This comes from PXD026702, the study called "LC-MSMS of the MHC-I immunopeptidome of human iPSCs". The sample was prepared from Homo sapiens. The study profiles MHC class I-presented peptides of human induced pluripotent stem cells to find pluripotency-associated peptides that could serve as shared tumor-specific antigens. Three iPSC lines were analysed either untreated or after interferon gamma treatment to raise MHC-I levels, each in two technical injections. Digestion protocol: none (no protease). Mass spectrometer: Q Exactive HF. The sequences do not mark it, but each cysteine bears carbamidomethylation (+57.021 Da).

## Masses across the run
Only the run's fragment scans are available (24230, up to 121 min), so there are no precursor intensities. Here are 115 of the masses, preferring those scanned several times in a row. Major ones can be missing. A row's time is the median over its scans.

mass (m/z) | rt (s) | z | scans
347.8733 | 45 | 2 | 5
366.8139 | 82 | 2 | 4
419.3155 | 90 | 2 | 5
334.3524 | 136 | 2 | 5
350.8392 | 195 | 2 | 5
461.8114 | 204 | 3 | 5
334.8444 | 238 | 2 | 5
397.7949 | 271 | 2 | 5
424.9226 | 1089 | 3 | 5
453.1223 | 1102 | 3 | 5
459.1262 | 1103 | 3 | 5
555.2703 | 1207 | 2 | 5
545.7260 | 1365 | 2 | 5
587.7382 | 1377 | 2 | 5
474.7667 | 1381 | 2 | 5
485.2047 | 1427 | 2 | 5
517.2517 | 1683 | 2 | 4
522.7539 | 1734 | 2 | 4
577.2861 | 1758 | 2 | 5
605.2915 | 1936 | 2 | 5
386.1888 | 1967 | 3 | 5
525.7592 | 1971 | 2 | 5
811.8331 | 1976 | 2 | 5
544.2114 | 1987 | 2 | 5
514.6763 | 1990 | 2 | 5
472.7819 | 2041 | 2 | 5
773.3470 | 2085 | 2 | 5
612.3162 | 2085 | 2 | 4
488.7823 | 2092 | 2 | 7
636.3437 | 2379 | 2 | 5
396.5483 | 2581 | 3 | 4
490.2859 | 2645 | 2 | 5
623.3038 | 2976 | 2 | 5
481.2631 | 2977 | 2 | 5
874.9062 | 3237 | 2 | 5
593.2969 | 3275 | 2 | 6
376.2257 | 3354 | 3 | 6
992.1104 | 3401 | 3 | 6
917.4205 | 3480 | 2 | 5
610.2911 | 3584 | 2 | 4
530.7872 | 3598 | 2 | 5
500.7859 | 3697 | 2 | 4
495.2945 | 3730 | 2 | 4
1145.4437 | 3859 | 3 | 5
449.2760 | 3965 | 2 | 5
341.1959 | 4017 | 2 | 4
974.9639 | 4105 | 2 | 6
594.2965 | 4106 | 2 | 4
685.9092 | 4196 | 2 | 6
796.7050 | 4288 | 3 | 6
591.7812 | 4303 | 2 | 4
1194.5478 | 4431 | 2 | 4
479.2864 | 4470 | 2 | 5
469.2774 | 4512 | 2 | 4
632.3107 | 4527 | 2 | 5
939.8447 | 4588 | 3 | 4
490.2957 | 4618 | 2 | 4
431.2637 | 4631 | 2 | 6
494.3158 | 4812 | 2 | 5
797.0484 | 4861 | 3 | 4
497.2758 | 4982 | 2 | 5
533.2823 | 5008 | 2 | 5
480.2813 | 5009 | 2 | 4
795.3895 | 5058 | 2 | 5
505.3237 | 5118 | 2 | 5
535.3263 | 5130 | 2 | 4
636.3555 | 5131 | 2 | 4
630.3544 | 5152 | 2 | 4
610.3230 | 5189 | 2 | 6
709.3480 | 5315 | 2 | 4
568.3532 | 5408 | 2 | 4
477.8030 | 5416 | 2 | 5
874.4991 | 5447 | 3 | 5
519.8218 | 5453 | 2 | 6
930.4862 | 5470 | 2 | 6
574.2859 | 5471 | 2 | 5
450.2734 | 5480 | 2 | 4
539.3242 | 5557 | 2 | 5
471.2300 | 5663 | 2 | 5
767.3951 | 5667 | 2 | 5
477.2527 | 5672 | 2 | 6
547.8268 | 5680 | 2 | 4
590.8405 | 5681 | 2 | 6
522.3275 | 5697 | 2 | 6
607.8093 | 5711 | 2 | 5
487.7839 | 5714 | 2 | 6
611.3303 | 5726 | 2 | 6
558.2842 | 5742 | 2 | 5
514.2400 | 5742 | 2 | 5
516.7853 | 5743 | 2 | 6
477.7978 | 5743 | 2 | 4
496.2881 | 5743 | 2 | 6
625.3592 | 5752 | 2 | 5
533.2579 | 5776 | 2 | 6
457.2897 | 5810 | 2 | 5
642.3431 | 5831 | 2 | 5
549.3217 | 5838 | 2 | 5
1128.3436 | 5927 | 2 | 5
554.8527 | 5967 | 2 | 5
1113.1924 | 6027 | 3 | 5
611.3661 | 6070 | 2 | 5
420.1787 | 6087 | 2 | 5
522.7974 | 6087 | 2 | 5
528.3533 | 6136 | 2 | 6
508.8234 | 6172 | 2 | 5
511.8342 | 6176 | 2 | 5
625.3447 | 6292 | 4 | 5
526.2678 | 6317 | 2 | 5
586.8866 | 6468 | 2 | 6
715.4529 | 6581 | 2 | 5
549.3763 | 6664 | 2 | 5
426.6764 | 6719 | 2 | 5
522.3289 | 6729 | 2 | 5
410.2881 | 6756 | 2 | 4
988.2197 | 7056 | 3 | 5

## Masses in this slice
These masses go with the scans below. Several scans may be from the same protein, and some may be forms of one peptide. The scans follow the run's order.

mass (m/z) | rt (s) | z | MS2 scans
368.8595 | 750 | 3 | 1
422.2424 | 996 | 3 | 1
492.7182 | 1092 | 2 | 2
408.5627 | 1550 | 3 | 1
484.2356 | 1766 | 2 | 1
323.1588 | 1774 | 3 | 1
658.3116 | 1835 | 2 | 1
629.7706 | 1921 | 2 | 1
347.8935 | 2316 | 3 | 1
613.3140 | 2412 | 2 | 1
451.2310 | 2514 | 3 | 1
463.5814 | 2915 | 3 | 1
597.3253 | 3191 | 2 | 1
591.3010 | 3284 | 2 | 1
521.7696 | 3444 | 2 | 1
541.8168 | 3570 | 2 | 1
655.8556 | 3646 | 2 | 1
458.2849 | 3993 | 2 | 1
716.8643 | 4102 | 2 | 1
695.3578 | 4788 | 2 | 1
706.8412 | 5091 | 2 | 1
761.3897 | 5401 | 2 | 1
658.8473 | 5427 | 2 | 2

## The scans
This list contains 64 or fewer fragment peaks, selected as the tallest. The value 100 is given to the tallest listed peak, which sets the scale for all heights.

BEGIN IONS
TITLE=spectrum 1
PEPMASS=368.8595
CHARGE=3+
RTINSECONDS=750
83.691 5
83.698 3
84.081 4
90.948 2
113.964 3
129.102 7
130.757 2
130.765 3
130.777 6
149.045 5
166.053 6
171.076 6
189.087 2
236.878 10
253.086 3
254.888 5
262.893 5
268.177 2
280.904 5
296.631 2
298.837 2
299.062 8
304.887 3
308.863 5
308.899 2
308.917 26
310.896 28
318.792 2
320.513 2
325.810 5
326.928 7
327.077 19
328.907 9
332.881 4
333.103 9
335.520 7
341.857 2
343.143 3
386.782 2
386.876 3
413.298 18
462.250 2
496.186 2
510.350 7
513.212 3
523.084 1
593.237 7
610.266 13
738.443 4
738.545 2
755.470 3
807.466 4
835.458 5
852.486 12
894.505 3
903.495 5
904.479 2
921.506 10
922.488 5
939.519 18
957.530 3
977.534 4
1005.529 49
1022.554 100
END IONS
Annotation: 84.081 = immonium K-NH3, 166.053 = y1, 189.087 = y2-CH4SO, 253.086 = y2, 268.177 = b2-NH3, 413.298 = b3, 510.350 = b4, 738.443 = b6, 835.458 = b7-NH3, 852.486 = b7, 921.506 = b8-H2O, 922.488 = b8-NH3, 939.519 = b8
Likeliest peptide: RKKPPMNSM[Oxidation] 0.99
From: RNA-binding protein EWS (EWSR1, Q01844)

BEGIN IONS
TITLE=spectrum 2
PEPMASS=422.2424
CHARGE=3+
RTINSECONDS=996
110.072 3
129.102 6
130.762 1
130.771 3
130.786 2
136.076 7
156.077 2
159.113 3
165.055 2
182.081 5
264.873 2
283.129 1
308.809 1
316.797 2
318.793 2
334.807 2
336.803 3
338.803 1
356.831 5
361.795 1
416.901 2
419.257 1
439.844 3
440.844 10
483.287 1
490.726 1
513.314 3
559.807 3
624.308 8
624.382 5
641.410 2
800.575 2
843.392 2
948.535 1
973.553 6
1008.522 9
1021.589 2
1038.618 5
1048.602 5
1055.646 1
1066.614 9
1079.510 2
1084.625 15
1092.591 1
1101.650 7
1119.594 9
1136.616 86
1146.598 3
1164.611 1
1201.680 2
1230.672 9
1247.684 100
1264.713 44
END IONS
Annotation: 129.102 = b2^2, 136.076 = immonium Y, 182.081 = y1, 283.129 = y2, 419.257 = b7-NH3^2, 483.287 = b8-NH3^2, 513.314 = int. KRLD, 559.807 = y9-H2O^2, 624.308 = y5, 624.382 = b5-NH3, 641.410 = b5, 1008.522 = y8, 1066.614 = b9-NH3, 1119.594 = y9-NH3, 1136.616 = y9, 1264.713 = p
Likeliest peptide: KKRLDGRQTY 0.99
From: Exosome complex component RRP45 (EXOSC9, Q06265)

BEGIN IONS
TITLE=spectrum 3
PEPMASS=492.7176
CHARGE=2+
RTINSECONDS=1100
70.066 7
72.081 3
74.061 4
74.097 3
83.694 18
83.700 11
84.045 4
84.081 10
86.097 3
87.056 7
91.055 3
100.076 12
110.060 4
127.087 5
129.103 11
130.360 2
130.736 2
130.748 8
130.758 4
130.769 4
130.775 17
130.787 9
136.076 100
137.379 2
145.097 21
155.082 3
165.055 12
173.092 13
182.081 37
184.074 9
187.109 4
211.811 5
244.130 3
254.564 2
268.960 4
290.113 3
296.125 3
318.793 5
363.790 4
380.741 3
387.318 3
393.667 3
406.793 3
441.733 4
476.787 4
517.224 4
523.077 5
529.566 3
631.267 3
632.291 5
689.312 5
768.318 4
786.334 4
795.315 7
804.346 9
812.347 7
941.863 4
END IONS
Annotation: 74.061 = immonium T, 84.081 = immonium K-NH3, 87.056 = immonium N, 136.076 = immonium Y, 145.097 = a2, 155.082 = b2-H2O, 173.092 = b2, 182.081 = y1, 244.130 = int. DK, 296.125 = y2, 393.667 = b8-NH3^2, 632.291 = b6, 689.312 = b7, 786.334 = b8-NH3, 795.315 = y7-NH3, 812.347 = y7
Likeliest peptide: ATDKDTGNY 0.99
From: Protocadherin-15 (PCDH15, Q96QU1)

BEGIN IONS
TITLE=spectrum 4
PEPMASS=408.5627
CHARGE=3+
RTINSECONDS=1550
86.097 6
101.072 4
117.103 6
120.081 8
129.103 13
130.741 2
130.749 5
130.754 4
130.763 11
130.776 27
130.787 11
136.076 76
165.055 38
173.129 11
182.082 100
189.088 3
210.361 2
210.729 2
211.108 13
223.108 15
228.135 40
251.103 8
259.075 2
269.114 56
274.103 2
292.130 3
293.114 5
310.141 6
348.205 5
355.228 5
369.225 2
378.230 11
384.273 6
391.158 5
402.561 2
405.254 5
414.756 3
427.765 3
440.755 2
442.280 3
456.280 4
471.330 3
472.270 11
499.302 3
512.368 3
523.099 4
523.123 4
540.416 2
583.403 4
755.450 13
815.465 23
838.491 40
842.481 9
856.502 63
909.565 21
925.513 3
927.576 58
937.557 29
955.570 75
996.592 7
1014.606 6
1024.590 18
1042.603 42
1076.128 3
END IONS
Annotation: 136.076 = immonium Y, 182.082 = y1, 251.103 = y2-H2O, 269.114 = y2, 274.103 = int. GDT, 369.225 = b7-H2O^2, 378.230 = b7^2, 384.273 = b3, 402.561 = p-H2O^3, 512.368 = b4, 583.403 = b5, 755.450 = b7, 838.491 = b8-H2O, 856.502 = b8, 927.576 = a9, 937.557 = b9-H2O, 955.570 = b9, 1014.606 = a10, 1024.590 = b10-H2O, 1042.603 = b10
Likeliest peptide: RKVKAGDTVSY 0.99
From: DNA polymerase alpha catalytic subunit (POLA1, P09884)

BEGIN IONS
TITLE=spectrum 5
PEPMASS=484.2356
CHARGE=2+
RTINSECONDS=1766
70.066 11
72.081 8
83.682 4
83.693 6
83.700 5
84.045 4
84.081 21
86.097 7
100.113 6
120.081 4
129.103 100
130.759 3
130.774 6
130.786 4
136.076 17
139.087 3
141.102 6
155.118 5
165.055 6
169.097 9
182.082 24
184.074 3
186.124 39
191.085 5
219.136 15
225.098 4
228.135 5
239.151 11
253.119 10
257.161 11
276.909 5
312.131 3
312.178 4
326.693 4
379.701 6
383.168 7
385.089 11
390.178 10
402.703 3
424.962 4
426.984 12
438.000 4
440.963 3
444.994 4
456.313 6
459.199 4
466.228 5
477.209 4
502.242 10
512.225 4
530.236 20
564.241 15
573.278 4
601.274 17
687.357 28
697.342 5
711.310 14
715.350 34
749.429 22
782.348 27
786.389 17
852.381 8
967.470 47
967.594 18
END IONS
Annotation: 84.081 = immonium K-NH3, 120.081 = immonium F, 136.076 = immonium Y, 169.097 = b2-NH3, 182.082 = y1, 186.124 = b2, 239.151 = b3-H2O, 253.119 = y2, 257.161 = b3, 312.131 = int. SSH, 383.168 = int. SSHA, 390.178 = y3, 459.199 = y4-H2O, 477.209 = y4, 564.241 = y5, 687.357 = a7, 697.342 = b7-H2O, 711.310 = y6, 715.350 = b7, 782.348 = y7, 786.389 = b8, 967.470 = p
Likeliest peptide: GKAFSSHAY 0.99
From: Zinc finger protein 74 (ZNF74, Q16587)

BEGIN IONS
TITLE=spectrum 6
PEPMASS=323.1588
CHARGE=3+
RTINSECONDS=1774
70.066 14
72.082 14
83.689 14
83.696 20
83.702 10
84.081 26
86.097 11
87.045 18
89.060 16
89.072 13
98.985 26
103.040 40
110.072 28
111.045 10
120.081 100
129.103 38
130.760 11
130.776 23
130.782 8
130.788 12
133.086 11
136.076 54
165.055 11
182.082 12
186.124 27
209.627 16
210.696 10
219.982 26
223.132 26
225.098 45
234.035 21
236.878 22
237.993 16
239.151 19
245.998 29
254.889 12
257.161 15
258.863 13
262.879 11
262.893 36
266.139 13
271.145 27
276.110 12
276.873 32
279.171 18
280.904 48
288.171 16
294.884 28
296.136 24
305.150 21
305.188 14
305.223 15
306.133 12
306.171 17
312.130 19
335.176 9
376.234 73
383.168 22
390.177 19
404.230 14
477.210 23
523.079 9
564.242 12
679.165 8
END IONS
The same neutral mass as scan 5, in a different charge state and at about the same time. Recurring here: that scan's b2, b3, y1, y3, y4 and y5.
Annotation: 84.081 = immonium K-NH3, 110.072 = immonium H, 120.081 = immonium F, 136.076 = immonium Y, 182.082 = y1, 186.124 = b2, 239.151 = b3-H2O, 257.161 = b3, 296.136 = int. SHA, 312.130 = int. SSH, 376.234 = a4, 383.168 = int. SSHA, 390.177 = y3, 404.230 = b4, 477.210 = y4, 564.242 = y5
Likeliest peptide: GKAFSSHAY 0.99
From: Zinc finger protein 74 (ZNF74, Q16587)

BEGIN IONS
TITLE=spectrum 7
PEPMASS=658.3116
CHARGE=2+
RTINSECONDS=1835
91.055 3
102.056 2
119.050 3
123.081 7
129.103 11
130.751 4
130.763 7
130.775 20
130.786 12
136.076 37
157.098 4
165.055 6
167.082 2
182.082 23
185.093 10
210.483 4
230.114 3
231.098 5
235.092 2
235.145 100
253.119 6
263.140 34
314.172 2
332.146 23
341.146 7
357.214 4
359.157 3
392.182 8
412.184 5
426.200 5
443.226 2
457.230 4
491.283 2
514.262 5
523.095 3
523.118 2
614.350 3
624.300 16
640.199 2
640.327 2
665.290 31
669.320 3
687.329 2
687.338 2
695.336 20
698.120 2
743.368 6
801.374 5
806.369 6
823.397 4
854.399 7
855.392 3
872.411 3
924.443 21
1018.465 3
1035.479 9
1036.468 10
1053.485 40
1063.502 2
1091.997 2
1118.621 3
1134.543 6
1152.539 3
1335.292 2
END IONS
Annotation: 102.056 = immonium E, 136.076 = immonium Y, 182.082 = y1, 230.114 = int. TQ, 231.098 = int. ET, 235.145 = a2, 253.119 = y2, 263.140 = b2, 341.146 = int. ETQ-H2O, 359.157 = int. ETQ, 392.182 = b3, 443.226 = int. AKEN, 624.300 = y5, 695.336 = y6, 806.369 = y7-NH3, 823.397 = y7, 924.443 = y8, 1035.479 = y9-H2O, 1036.468 = y9-NH3, 1053.485 = y9, 1063.502 = b9, 1134.543 = b10
Likeliest peptide: YVETQAKENAY 0.99
From: Eukaryotic translation initiation factor 3 subunit K (EIF3K, Q9UBQ5)

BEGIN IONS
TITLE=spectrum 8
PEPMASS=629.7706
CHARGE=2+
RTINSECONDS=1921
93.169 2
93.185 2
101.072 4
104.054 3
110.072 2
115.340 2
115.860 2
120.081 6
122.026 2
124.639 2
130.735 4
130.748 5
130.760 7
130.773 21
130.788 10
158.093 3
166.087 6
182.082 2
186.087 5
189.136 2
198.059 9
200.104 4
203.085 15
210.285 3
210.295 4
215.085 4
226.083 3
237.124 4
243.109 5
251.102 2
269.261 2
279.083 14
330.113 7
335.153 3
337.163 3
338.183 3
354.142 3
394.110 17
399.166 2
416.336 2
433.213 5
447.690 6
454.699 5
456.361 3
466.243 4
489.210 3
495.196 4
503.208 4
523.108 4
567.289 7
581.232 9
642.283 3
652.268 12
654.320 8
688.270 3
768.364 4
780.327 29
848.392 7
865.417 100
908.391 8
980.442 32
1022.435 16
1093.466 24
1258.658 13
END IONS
Annotation: 101.072 = immonium Q, 110.072 = immonium H, 120.081 = immonium F, 166.087 = y1, 200.104 = b2, 237.124 = y2, 337.163 = b3, 454.699 = b8^2, 503.208 = b9-NH3^2, 581.232 = b5, 652.268 = b6, 780.327 = b7, 908.391 = b8, 1022.435 = b9, 1093.466 = b10
Likeliest peptide: AQHDEAQQNAF 0.90
From: Immunoglobulin G-binding protein A (spa, P38507, Staphylococcus aureus), a common contaminant
Further peaks fit a co-eluting peptide: M[Oxidation]MDPNSTQRY, 2+, precursor 629.76. Ions: 182.082 = y1, 279.083 = b2, 338.183 = y2, 394.110 = b3, 466.243 = y3, 567.289 = y4, 654.320 = y5, 768.364 = y6, 865.417 = y7, 980.442 = y8

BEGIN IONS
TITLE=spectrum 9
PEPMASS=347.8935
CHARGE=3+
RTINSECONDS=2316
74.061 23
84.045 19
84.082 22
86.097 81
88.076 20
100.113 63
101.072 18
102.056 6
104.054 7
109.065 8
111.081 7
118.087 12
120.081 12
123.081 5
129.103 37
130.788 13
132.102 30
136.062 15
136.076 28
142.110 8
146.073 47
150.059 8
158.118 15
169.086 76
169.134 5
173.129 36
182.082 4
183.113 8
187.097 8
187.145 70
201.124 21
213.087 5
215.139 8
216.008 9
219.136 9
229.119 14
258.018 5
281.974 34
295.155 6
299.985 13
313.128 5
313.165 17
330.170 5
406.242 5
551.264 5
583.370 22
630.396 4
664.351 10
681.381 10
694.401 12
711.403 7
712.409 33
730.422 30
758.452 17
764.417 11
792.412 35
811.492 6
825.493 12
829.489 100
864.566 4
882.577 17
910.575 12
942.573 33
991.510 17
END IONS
Annotation: 84.082 = immonium K-NH3, 86.097 = immonium L/I, 132.102 = y1, 201.124 = a2, 219.136 = y2, 229.119 = b2, 882.577 = a8, 910.575 = b8
Likeliest peptide: DLKKKIPSL 0.15; alternatively KKKIPDTVL 0.10; alternatively another sequence or form 0.75
Another sequence also explains some of the peaks.

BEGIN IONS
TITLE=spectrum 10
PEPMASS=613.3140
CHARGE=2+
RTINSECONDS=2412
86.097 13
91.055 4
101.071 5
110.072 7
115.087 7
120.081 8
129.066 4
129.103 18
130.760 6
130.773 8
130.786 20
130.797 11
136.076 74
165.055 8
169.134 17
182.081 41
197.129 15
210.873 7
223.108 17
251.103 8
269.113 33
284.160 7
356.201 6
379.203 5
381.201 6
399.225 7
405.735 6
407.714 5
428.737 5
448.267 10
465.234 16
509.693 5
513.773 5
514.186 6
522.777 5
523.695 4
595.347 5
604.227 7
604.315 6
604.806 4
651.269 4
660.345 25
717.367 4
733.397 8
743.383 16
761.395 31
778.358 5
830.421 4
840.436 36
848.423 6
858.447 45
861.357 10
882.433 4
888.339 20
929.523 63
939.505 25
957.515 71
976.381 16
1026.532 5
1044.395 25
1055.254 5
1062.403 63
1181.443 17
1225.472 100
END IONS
Annotation: 136.076 = immonium Y, 169.134 = int. PV-CO, 182.081 = y1, 197.129 = int. PV, 251.103 = y2-H2O, 269.113 = y2, 284.160 = int. PVS, 381.201 = b6^2, 448.267 = b3, 465.234 = y4, 513.773 = b9-H2O^2, 522.777 = b9^2, 604.315 = p-H2O^2, 604.806 = p-NH3^2, 660.345 = b5, 733.397 = a6, 743.383 = b6-H2O, 761.395 = b6, 778.358 = y7, 840.436 = b7-H2O, 858.447 = b7, 929.523 = a8, 939.505 = b8-H2O, 957.515 = b8, 1026.532 = b9-H2O
Likeliest peptide: RKYPDTPVSY 0.99
From: EP300-interacting inhibitor of differentiation 3 (EID3, Q8N140)

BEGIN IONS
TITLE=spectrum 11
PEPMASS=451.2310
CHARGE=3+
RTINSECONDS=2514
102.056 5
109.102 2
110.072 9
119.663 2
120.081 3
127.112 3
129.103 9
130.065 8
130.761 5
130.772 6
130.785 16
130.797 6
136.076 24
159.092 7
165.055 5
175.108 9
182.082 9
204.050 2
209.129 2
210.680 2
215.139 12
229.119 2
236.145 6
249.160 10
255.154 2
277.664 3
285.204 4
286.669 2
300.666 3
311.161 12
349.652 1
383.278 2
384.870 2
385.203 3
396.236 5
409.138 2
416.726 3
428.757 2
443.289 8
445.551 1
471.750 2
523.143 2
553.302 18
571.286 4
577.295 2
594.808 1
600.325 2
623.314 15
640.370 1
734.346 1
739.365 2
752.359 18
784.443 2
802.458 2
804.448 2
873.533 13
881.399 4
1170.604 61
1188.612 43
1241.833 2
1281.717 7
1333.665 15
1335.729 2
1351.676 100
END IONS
Annotation: 102.056 = immonium E, 136.076 = immonium Y, 159.092 = immonium W, 182.082 = y1, 236.145 = b3^2, 285.204 = b2, 300.666 = b4^2, 443.289 = a3, 445.551 = p-NH3^3, 471.750 = b7^2, 577.295 = b9-NH3^2, 600.325 = b4, 623.314 = y5, 734.346 = y6-H2O, 752.359 = y6, 881.399 = y7, 1170.604 = b9, 1351.676 = p
Likeliest peptide: RKWEEGRIDY 0.99
From: Glycogenin-2 (GYG2, O15488)

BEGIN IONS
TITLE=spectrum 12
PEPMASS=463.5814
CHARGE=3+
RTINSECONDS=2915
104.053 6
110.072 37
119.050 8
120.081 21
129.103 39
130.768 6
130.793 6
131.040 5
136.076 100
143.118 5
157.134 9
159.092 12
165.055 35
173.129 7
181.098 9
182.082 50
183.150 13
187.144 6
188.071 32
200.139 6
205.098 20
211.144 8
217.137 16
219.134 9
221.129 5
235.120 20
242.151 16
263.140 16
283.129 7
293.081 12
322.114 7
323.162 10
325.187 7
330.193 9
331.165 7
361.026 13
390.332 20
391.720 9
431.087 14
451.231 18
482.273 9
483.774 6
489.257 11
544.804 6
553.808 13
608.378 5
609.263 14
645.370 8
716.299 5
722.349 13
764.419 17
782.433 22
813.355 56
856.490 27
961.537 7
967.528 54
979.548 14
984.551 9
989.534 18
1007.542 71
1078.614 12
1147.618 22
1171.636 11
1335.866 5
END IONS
Annotation: 110.072 = immonium H, 136.076 = immonium Y, 182.082 = y1, 235.120 = b2, 283.129 = y2, 325.187 = int. PQV, 330.193 = b3-H2O, 391.720 = b7^2, 544.804 = b10-H2O^2, 553.808 = b10^2, 645.370 = b6, 764.419 = b7-H2O, 782.433 = b7, 979.548 = a9, 989.534 = b9-H2O, 1007.542 = b9
Likeliest peptide: HPLPTVHPQVTY 0.99
From: Serine/threonine-protein kinase mTOR (MTOR, P42345)

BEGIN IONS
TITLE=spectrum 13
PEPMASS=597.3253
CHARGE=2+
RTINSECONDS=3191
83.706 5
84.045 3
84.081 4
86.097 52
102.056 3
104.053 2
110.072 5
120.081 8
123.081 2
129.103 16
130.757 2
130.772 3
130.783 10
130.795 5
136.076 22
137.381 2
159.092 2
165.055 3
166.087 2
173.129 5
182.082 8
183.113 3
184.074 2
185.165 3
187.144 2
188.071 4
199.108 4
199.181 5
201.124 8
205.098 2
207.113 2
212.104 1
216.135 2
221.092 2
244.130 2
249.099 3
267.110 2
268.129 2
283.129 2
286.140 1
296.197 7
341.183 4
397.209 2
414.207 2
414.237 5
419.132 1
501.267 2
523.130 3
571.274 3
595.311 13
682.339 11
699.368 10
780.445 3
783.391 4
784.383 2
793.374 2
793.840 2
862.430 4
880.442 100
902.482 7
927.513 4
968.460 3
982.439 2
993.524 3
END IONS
Annotation: 84.081 = immonium K-NH3, 86.097 = immonium L/I, 136.076 = immonium Y, 173.129 = a2, 182.082 = y1, 183.113 = b2-H2O, 199.108 = int. PT, 201.124 = b2, 216.135 = int. SK, 268.129 = int. PTS-H2O, 286.140 = int. PTS, 296.197 = b3-H2O, 397.209 = y3, 414.237 = int. PTSK, 571.274 = int. PTSPTS, 595.311 = y5, 682.339 = y6, 783.391 = y7, 862.430 = y8-H2O, 880.442 = y8, 993.524 = y9
Likeliest peptide: LSIPTSPTSKY 0.99
From: PCNA-interacting partner (PARPBP, Q9NWS1)

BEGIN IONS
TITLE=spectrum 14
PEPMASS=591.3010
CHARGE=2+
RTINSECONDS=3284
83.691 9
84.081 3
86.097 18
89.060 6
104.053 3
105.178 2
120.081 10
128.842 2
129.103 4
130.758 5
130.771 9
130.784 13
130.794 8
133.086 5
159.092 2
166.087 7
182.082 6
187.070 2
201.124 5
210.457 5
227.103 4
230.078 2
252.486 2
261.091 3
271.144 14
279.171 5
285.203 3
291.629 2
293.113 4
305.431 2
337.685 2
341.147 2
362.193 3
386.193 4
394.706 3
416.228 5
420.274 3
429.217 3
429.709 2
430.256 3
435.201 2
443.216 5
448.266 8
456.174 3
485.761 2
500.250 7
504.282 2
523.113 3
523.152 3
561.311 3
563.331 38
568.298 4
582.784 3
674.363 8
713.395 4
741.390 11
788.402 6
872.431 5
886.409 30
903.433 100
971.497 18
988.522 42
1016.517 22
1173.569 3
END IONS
Annotation: 84.081 = immonium K-NH3, 86.097 = immonium L/I, 120.081 = immonium F, 166.087 = y1, 227.103 = int. PE, 230.078 = int. ND, 279.171 = y2, 285.203 = b2, 337.685 = b5^2, 341.147 = int. PEN, 386.193 = b6-NH3^2, 394.706 = b6^2, 420.274 = a3, 430.256 = b3-H2O, 443.216 = b7-H2O^2, 448.266 = b3, 456.174 = int. PEND, 500.250 = b8-NH3^2, 582.784 = p-NH3^2, 674.363 = b5, 788.402 = b6, 886.409 = b7-NH3, 903.433 = b7, 988.522 = a8, 1016.517 = b8
Likeliest peptide: RKYPENDLF 0.99
From: Lysine-specific demethylase 5A (KDM5A, P29375)

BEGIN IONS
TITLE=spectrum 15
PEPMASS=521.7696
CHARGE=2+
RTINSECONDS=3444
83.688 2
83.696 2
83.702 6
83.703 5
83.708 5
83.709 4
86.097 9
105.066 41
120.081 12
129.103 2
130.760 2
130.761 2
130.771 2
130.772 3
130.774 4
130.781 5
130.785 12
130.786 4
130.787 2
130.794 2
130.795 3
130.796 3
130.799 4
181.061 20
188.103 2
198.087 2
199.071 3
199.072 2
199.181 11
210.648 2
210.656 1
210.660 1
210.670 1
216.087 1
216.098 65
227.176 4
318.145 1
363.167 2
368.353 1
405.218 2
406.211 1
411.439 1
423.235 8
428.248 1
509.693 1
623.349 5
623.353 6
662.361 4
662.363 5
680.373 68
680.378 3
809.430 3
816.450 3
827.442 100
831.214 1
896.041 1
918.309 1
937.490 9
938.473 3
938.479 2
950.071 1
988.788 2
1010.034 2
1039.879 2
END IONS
Annotation: 120.081 = immonium F, 188.103 = a2, 198.087 = b2-H2O, 199.071 = b2-NH3, 216.098 = b2, 363.167 = b3, 406.211 = y3-NH3, 423.235 = y3, 623.349 = y5, 662.361 = y6-H2O, 680.373 = y6, 809.430 = y7-H2O, 827.442 = y7, 937.490 = y8-H2O, 938.473 = y8-NH3
Likeliest peptide: SQFGTVTRF 0.99
From: MKI67 FHA domain-interacting nucleolar phosphoprotein (NIFK, Q9BYG3)

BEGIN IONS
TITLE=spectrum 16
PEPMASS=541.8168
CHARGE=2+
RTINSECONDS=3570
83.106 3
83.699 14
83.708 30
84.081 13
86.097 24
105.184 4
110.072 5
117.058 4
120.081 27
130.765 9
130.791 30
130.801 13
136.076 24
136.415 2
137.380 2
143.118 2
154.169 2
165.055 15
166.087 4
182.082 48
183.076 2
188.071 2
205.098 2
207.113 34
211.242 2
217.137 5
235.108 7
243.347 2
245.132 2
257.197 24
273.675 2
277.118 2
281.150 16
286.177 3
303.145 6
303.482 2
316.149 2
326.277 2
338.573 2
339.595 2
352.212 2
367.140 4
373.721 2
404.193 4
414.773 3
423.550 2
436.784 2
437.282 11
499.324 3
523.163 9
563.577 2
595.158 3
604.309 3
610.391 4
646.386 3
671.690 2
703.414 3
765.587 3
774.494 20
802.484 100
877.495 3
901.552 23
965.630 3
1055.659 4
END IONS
Annotation: 84.081 = immonium K-NH3, 86.097 = immonium L/I, 120.081 = immonium F, 136.076 = immonium Y, 182.082 = y1, 205.098 = int. FG, 257.197 = b2, 277.118 = int. EF, 281.150 = y2, 352.212 = b6^2, 499.324 = b4, 703.414 = b6, 774.494 = a7, 802.484 = b7, 901.552 = b8
Likeliest peptide: KKIEFGVVY 0.99
From: Inositol monophosphatase 1 (IMPA1, P29218)

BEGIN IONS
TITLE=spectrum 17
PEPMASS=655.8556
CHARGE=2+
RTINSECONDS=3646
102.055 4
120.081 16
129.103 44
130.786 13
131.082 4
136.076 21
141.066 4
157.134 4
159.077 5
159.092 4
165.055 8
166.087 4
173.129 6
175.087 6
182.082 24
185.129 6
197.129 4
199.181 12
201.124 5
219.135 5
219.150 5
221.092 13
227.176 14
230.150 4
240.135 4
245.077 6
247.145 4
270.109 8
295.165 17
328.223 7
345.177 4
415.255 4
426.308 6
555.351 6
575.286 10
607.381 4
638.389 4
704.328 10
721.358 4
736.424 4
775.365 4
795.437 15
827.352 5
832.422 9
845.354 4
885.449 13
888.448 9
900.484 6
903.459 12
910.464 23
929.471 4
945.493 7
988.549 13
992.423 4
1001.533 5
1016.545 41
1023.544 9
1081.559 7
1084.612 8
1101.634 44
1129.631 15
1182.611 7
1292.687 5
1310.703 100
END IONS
Annotation: 102.055 = immonium E, 136.076 = immonium Y, 182.082 = y1, 230.150 = b2, 295.165 = y2, 345.177 = b3, 426.308 = int. KALL, 575.286 = b5, 607.381 = y5, 704.328 = b6, 736.424 = y6, 832.422 = b7, 885.449 = b8-H2O, 903.459 = b8, 988.549 = a9, 1016.545 = b9, 1081.559 = y9, 1101.634 = a10, 1129.631 = b10, 1182.611 = y10, 1310.703 = p
Likeliest peptide: KTDMVEKALLY 0.99
From: Unconventional myosin-Id (MYO1D, O94832)

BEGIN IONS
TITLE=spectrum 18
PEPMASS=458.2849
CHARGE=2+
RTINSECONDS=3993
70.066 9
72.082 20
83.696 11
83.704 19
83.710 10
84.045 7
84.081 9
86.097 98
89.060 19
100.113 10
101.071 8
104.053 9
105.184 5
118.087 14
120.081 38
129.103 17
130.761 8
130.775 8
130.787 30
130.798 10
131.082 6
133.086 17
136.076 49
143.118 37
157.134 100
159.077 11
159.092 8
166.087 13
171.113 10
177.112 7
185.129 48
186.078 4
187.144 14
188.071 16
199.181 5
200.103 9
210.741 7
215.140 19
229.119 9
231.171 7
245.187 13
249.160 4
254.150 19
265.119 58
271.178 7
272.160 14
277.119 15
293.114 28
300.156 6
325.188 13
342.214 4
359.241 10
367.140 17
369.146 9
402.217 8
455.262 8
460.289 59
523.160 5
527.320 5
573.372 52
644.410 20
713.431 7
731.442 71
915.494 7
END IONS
Annotation: 86.097 = immonium L/I, 131.082 = int. SA-CO, 157.134 = a2, 159.077 = int. SA, 185.129 = b2, 187.144 = int. LT-CO, 215.140 = int. LT, 254.150 = b3-H2O, 271.178 = y2-NH3, 272.160 = b3, 325.188 = b4-H2O, 342.214 = y3-NH3, 359.241 = y3, 460.289 = y4, 573.372 = y5, 644.410 = y6, 713.431 = y7-H2O, 731.442 = y7
Likeliest peptide: ALSALTARL 0.99
From: Dolichyl-diphosphooligosaccharide--protein glycosyltransferase subunit 2 (RPN2, P04844)

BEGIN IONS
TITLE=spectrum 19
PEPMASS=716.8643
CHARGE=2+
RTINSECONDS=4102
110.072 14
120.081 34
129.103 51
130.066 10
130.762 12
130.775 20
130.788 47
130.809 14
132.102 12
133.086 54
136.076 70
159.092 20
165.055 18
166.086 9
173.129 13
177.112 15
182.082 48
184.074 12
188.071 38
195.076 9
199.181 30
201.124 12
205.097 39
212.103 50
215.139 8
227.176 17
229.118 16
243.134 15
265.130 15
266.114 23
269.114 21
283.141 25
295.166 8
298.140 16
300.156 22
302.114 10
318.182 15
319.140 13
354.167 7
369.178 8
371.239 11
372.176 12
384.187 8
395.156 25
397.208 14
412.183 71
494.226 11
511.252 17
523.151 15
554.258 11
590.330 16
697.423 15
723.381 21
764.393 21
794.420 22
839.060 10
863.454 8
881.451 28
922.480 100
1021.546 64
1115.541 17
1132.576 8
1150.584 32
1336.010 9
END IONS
Annotation: 136.076 = immonium Y, 159.092 = immonium W, 195.076 = b2-NH3, 201.124 = int. EV-CO, 205.097 = y1, 212.103 = b2, 229.118 = int. EV, 265.130 = b3-H2O, 266.114 = b3-NH3, 283.141 = b3, 298.140 = int. PAE, 300.156 = int. AEV, 318.182 = y2, 384.187 = a4, 395.156 = b4-NH3, 397.208 = int. PAEV, 412.183 = b4, 494.226 = b5-NH3, 511.252 = b5, 723.381 = y6, 794.420 = y7, 922.480 = y9, 1021.546 = y10, 1115.541 = b12, 1132.576 = y11-H2O, 1150.584 = y11
Likeliest peptide: NPAEVGAAGKGYLW 0.99
From: Translation initiation factor eIF2B subunit epsilon (EIF2B5, Q13144)

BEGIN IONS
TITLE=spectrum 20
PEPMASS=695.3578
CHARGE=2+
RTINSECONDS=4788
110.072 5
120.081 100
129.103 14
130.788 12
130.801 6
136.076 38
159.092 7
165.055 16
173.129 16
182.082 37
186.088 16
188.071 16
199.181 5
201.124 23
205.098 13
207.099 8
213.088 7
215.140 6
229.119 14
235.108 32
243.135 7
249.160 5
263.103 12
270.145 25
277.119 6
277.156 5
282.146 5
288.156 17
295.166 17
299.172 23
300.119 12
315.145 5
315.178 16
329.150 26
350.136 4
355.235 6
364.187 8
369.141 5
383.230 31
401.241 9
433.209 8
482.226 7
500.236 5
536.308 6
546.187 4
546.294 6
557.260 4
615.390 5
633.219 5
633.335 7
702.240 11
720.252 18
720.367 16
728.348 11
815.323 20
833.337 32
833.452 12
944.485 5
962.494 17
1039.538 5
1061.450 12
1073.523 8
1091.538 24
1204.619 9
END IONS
Annotation: 159.092 = immonium W, 186.088 = b2, 205.098 = y1, 282.146 = b3-NH3, 299.172 = b3, 315.145 = y2-H2O, 557.260 = b5, 633.335 = y5, 720.367 = y6, 833.452 = y7, 944.485 = y8-H2O, 962.494 = y8, 1039.538 = b10-H2O, 1073.523 = y9-H2O, 1091.538 = y9, 1204.619 = y10
Likeliest peptide: NALEELSKATQW 0.99
From: 1-phosphatidylinositol 3-phosphate 5-kinase (PIKFYVE, Q9Y2I7)
Further peaks fit a co-eluting peptide: MSDPDSSIIDFY, 2+, precursor 695.30. Ions: 182.082 = y1, 329.150 = y2, 546.187 = b5, 633.219 = b6, 720.252 = b7, 833.337 = b8, 1061.450 = b10

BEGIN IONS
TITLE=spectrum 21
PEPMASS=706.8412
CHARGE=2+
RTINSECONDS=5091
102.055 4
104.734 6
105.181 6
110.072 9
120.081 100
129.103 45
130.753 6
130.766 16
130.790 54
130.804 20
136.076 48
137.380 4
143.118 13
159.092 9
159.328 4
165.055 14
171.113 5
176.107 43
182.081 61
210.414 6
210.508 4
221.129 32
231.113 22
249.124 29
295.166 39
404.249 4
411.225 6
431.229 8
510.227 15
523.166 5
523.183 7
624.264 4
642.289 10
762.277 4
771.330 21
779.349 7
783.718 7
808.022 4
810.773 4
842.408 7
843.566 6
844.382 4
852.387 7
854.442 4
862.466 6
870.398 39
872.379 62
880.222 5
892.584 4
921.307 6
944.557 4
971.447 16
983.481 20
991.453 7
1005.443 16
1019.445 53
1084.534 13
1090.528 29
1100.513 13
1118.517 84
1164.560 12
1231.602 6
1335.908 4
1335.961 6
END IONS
Annotation: 102.055 = immonium E, 110.072 = immonium H, 120.081 = immonium F, 136.076 = immonium Y, 182.081 = y1, 221.129 = a2, 231.113 = b2-H2O, 249.124 = b2, 295.166 = y2, 510.227 = b8^2, 844.382 = a7, 872.379 = b7, 991.453 = a8, 1019.445 = b8, 1090.528 = a9, 1100.513 = b9-H2O, 1118.517 = b9, 1164.560 = y9, 1231.602 = b10
Likeliest peptide: FTEEDLHFVLY 0.99
From: PR domain zinc finger protein 14 (PRDM14, Q9GZV8)

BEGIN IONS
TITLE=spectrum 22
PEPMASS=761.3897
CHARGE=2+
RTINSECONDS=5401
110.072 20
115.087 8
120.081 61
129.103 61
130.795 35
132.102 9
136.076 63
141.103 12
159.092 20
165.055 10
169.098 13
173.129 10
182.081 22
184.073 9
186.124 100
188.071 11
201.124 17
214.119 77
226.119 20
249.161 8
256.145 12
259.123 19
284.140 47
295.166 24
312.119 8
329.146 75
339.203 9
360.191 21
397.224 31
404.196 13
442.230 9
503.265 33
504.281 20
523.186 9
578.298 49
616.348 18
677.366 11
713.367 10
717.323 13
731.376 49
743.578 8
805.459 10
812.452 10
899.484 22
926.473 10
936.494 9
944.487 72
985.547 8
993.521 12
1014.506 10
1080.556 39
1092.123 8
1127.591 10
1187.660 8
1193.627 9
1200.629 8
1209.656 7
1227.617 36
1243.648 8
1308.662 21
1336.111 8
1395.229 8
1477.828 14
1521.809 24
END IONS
Annotation: 136.076 = immonium Y, 159.092 = immonium W, 173.129 = int. IS-CO, 182.081 = y1, 186.124 = a2, 201.124 = int. IS, 214.119 = b2, 256.145 = int. PW-CO, 284.140 = int. PW, 295.166 = y2, 312.119 = b3-NH3, 329.146 = b3, 397.224 = int. PWL, 404.196 = int. SGMK, 442.230 = b4, 578.298 = y4, 677.366 = y5, 717.323 = b7, 805.459 = y6, 926.473 = b9-H2O, 936.494 = y7, 944.487 = b9, 993.521 = y8, 1080.556 = y9, 1227.617 = b11, 1308.662 = y11
Likeliest peptide: NVDISGMKVPWLY 0.99
From: Lysine-specific demethylase 5A (KDM5A, P29375)

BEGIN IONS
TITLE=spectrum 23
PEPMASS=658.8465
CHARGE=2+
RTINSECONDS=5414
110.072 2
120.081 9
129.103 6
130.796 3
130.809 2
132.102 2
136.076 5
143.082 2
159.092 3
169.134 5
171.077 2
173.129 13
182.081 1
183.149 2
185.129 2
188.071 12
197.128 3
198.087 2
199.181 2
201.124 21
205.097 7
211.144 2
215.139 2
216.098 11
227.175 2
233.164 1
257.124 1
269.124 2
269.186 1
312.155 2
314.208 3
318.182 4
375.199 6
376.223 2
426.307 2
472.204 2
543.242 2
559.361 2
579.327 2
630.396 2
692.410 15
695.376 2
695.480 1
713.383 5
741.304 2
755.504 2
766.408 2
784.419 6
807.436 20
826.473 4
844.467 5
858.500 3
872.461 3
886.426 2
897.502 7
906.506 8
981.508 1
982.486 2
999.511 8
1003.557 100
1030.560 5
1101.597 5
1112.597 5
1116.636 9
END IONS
Annotation: 159.092 = immonium W, 198.087 = b2-H2O, 205.097 = y1, 216.098 = b2, 269.124 = b3-H2O, 318.182 = y2, 559.361 = y4, 630.396 = y5, 741.304 = b8-NH3, 886.426 = b9, 981.508 = b10-H2O, 982.486 = b10-NH3, 999.511 = b10, 1030.560 = y9, 1101.597 = y10, 1112.597 = b11
Likeliest peptide: NTAGDDLAKLLW 0.99
From: Serine/threonine-protein kinase mTOR (MTOR, P42345)
Further peaks fit a co-eluting peptide: SLLPVDIRQYL, 2+, precursor 658.88. Ions: 132.102 = y1, 201.124 = b2, 314.208 = b3, 579.327 = y4, 692.410 = y5, 807.436 = y6, 906.506 = y7, 1003.557 = y8, 1116.636 = y9

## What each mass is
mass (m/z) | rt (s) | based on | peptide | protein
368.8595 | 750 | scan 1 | RKKPPMNSM[Oxidation] | EWSR1
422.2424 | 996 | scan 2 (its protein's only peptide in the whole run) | KKRLDGRQTY | EXOSC9 (rests on one peptide)
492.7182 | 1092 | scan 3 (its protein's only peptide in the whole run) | ATDKDTGNY | PCDH15 (rests on one peptide)
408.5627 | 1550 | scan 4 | RKVKAGDTVSY | POLA1
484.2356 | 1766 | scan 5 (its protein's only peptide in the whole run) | GKAFSSHAY | ZNF74 (rests on one peptide)
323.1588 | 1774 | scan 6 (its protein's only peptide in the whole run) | GKAFSSHAY | ZNF74 (rests on one peptide)
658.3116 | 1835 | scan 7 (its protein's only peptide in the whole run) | YVETQAKENAY | EIF3K (rests on one peptide)
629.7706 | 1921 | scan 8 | AQHDEAQQNAF | spa of Staphylococcus aureus, a contaminant
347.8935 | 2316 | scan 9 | DLKKKIPSL (only a guess) | -
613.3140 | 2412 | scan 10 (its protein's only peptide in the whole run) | RKYPDTPVSY | EID3 (rests on one peptide)
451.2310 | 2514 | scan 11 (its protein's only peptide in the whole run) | RKWEEGRIDY | GYG2 (rests on one peptide)
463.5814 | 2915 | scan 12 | HPLPTVHPQVTY | MTOR
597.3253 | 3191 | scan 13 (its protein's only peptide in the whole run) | LSIPTSPTSKY | PARPBP (rests on one peptide)
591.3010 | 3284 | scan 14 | RKYPENDLF | KDM5A
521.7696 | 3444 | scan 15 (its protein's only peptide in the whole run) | SQFGTVTRF | NIFK (rests on one peptide)
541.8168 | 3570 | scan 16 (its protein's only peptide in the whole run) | KKIEFGVVY | IMPA1 (rests on one peptide)
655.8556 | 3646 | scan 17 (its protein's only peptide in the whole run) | KTDMVEKALLY | MYO1D (rests on one peptide)
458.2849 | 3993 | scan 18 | ALSALTARL | RPN2
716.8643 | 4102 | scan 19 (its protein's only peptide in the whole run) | NPAEVGAAGKGYLW | EIF2B5 (rests on one peptide)
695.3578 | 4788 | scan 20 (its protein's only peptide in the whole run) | NALEELSKATQW | PIKFYVE (rests on one peptide)
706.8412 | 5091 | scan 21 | FTEEDLHFVLY | PRDM14
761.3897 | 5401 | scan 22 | NVDISGMKVPWLY | KDM5A
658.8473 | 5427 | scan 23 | NTAGDDLAKLLW | MTOR

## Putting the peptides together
- Scans 12 and 23: 2 peptides of Serine/threonine-protein kinase mTOR (MTOR, P42345). These scans cover residues 1687-1698 and 2293-2304 of its 2549 residues.
- Scans 14 and 22: 2 peptides of Lysine-specific demethylase 5A (KDM5A, P29375). These scans cover residues 460-472 and 773-781 of its 1690 residues.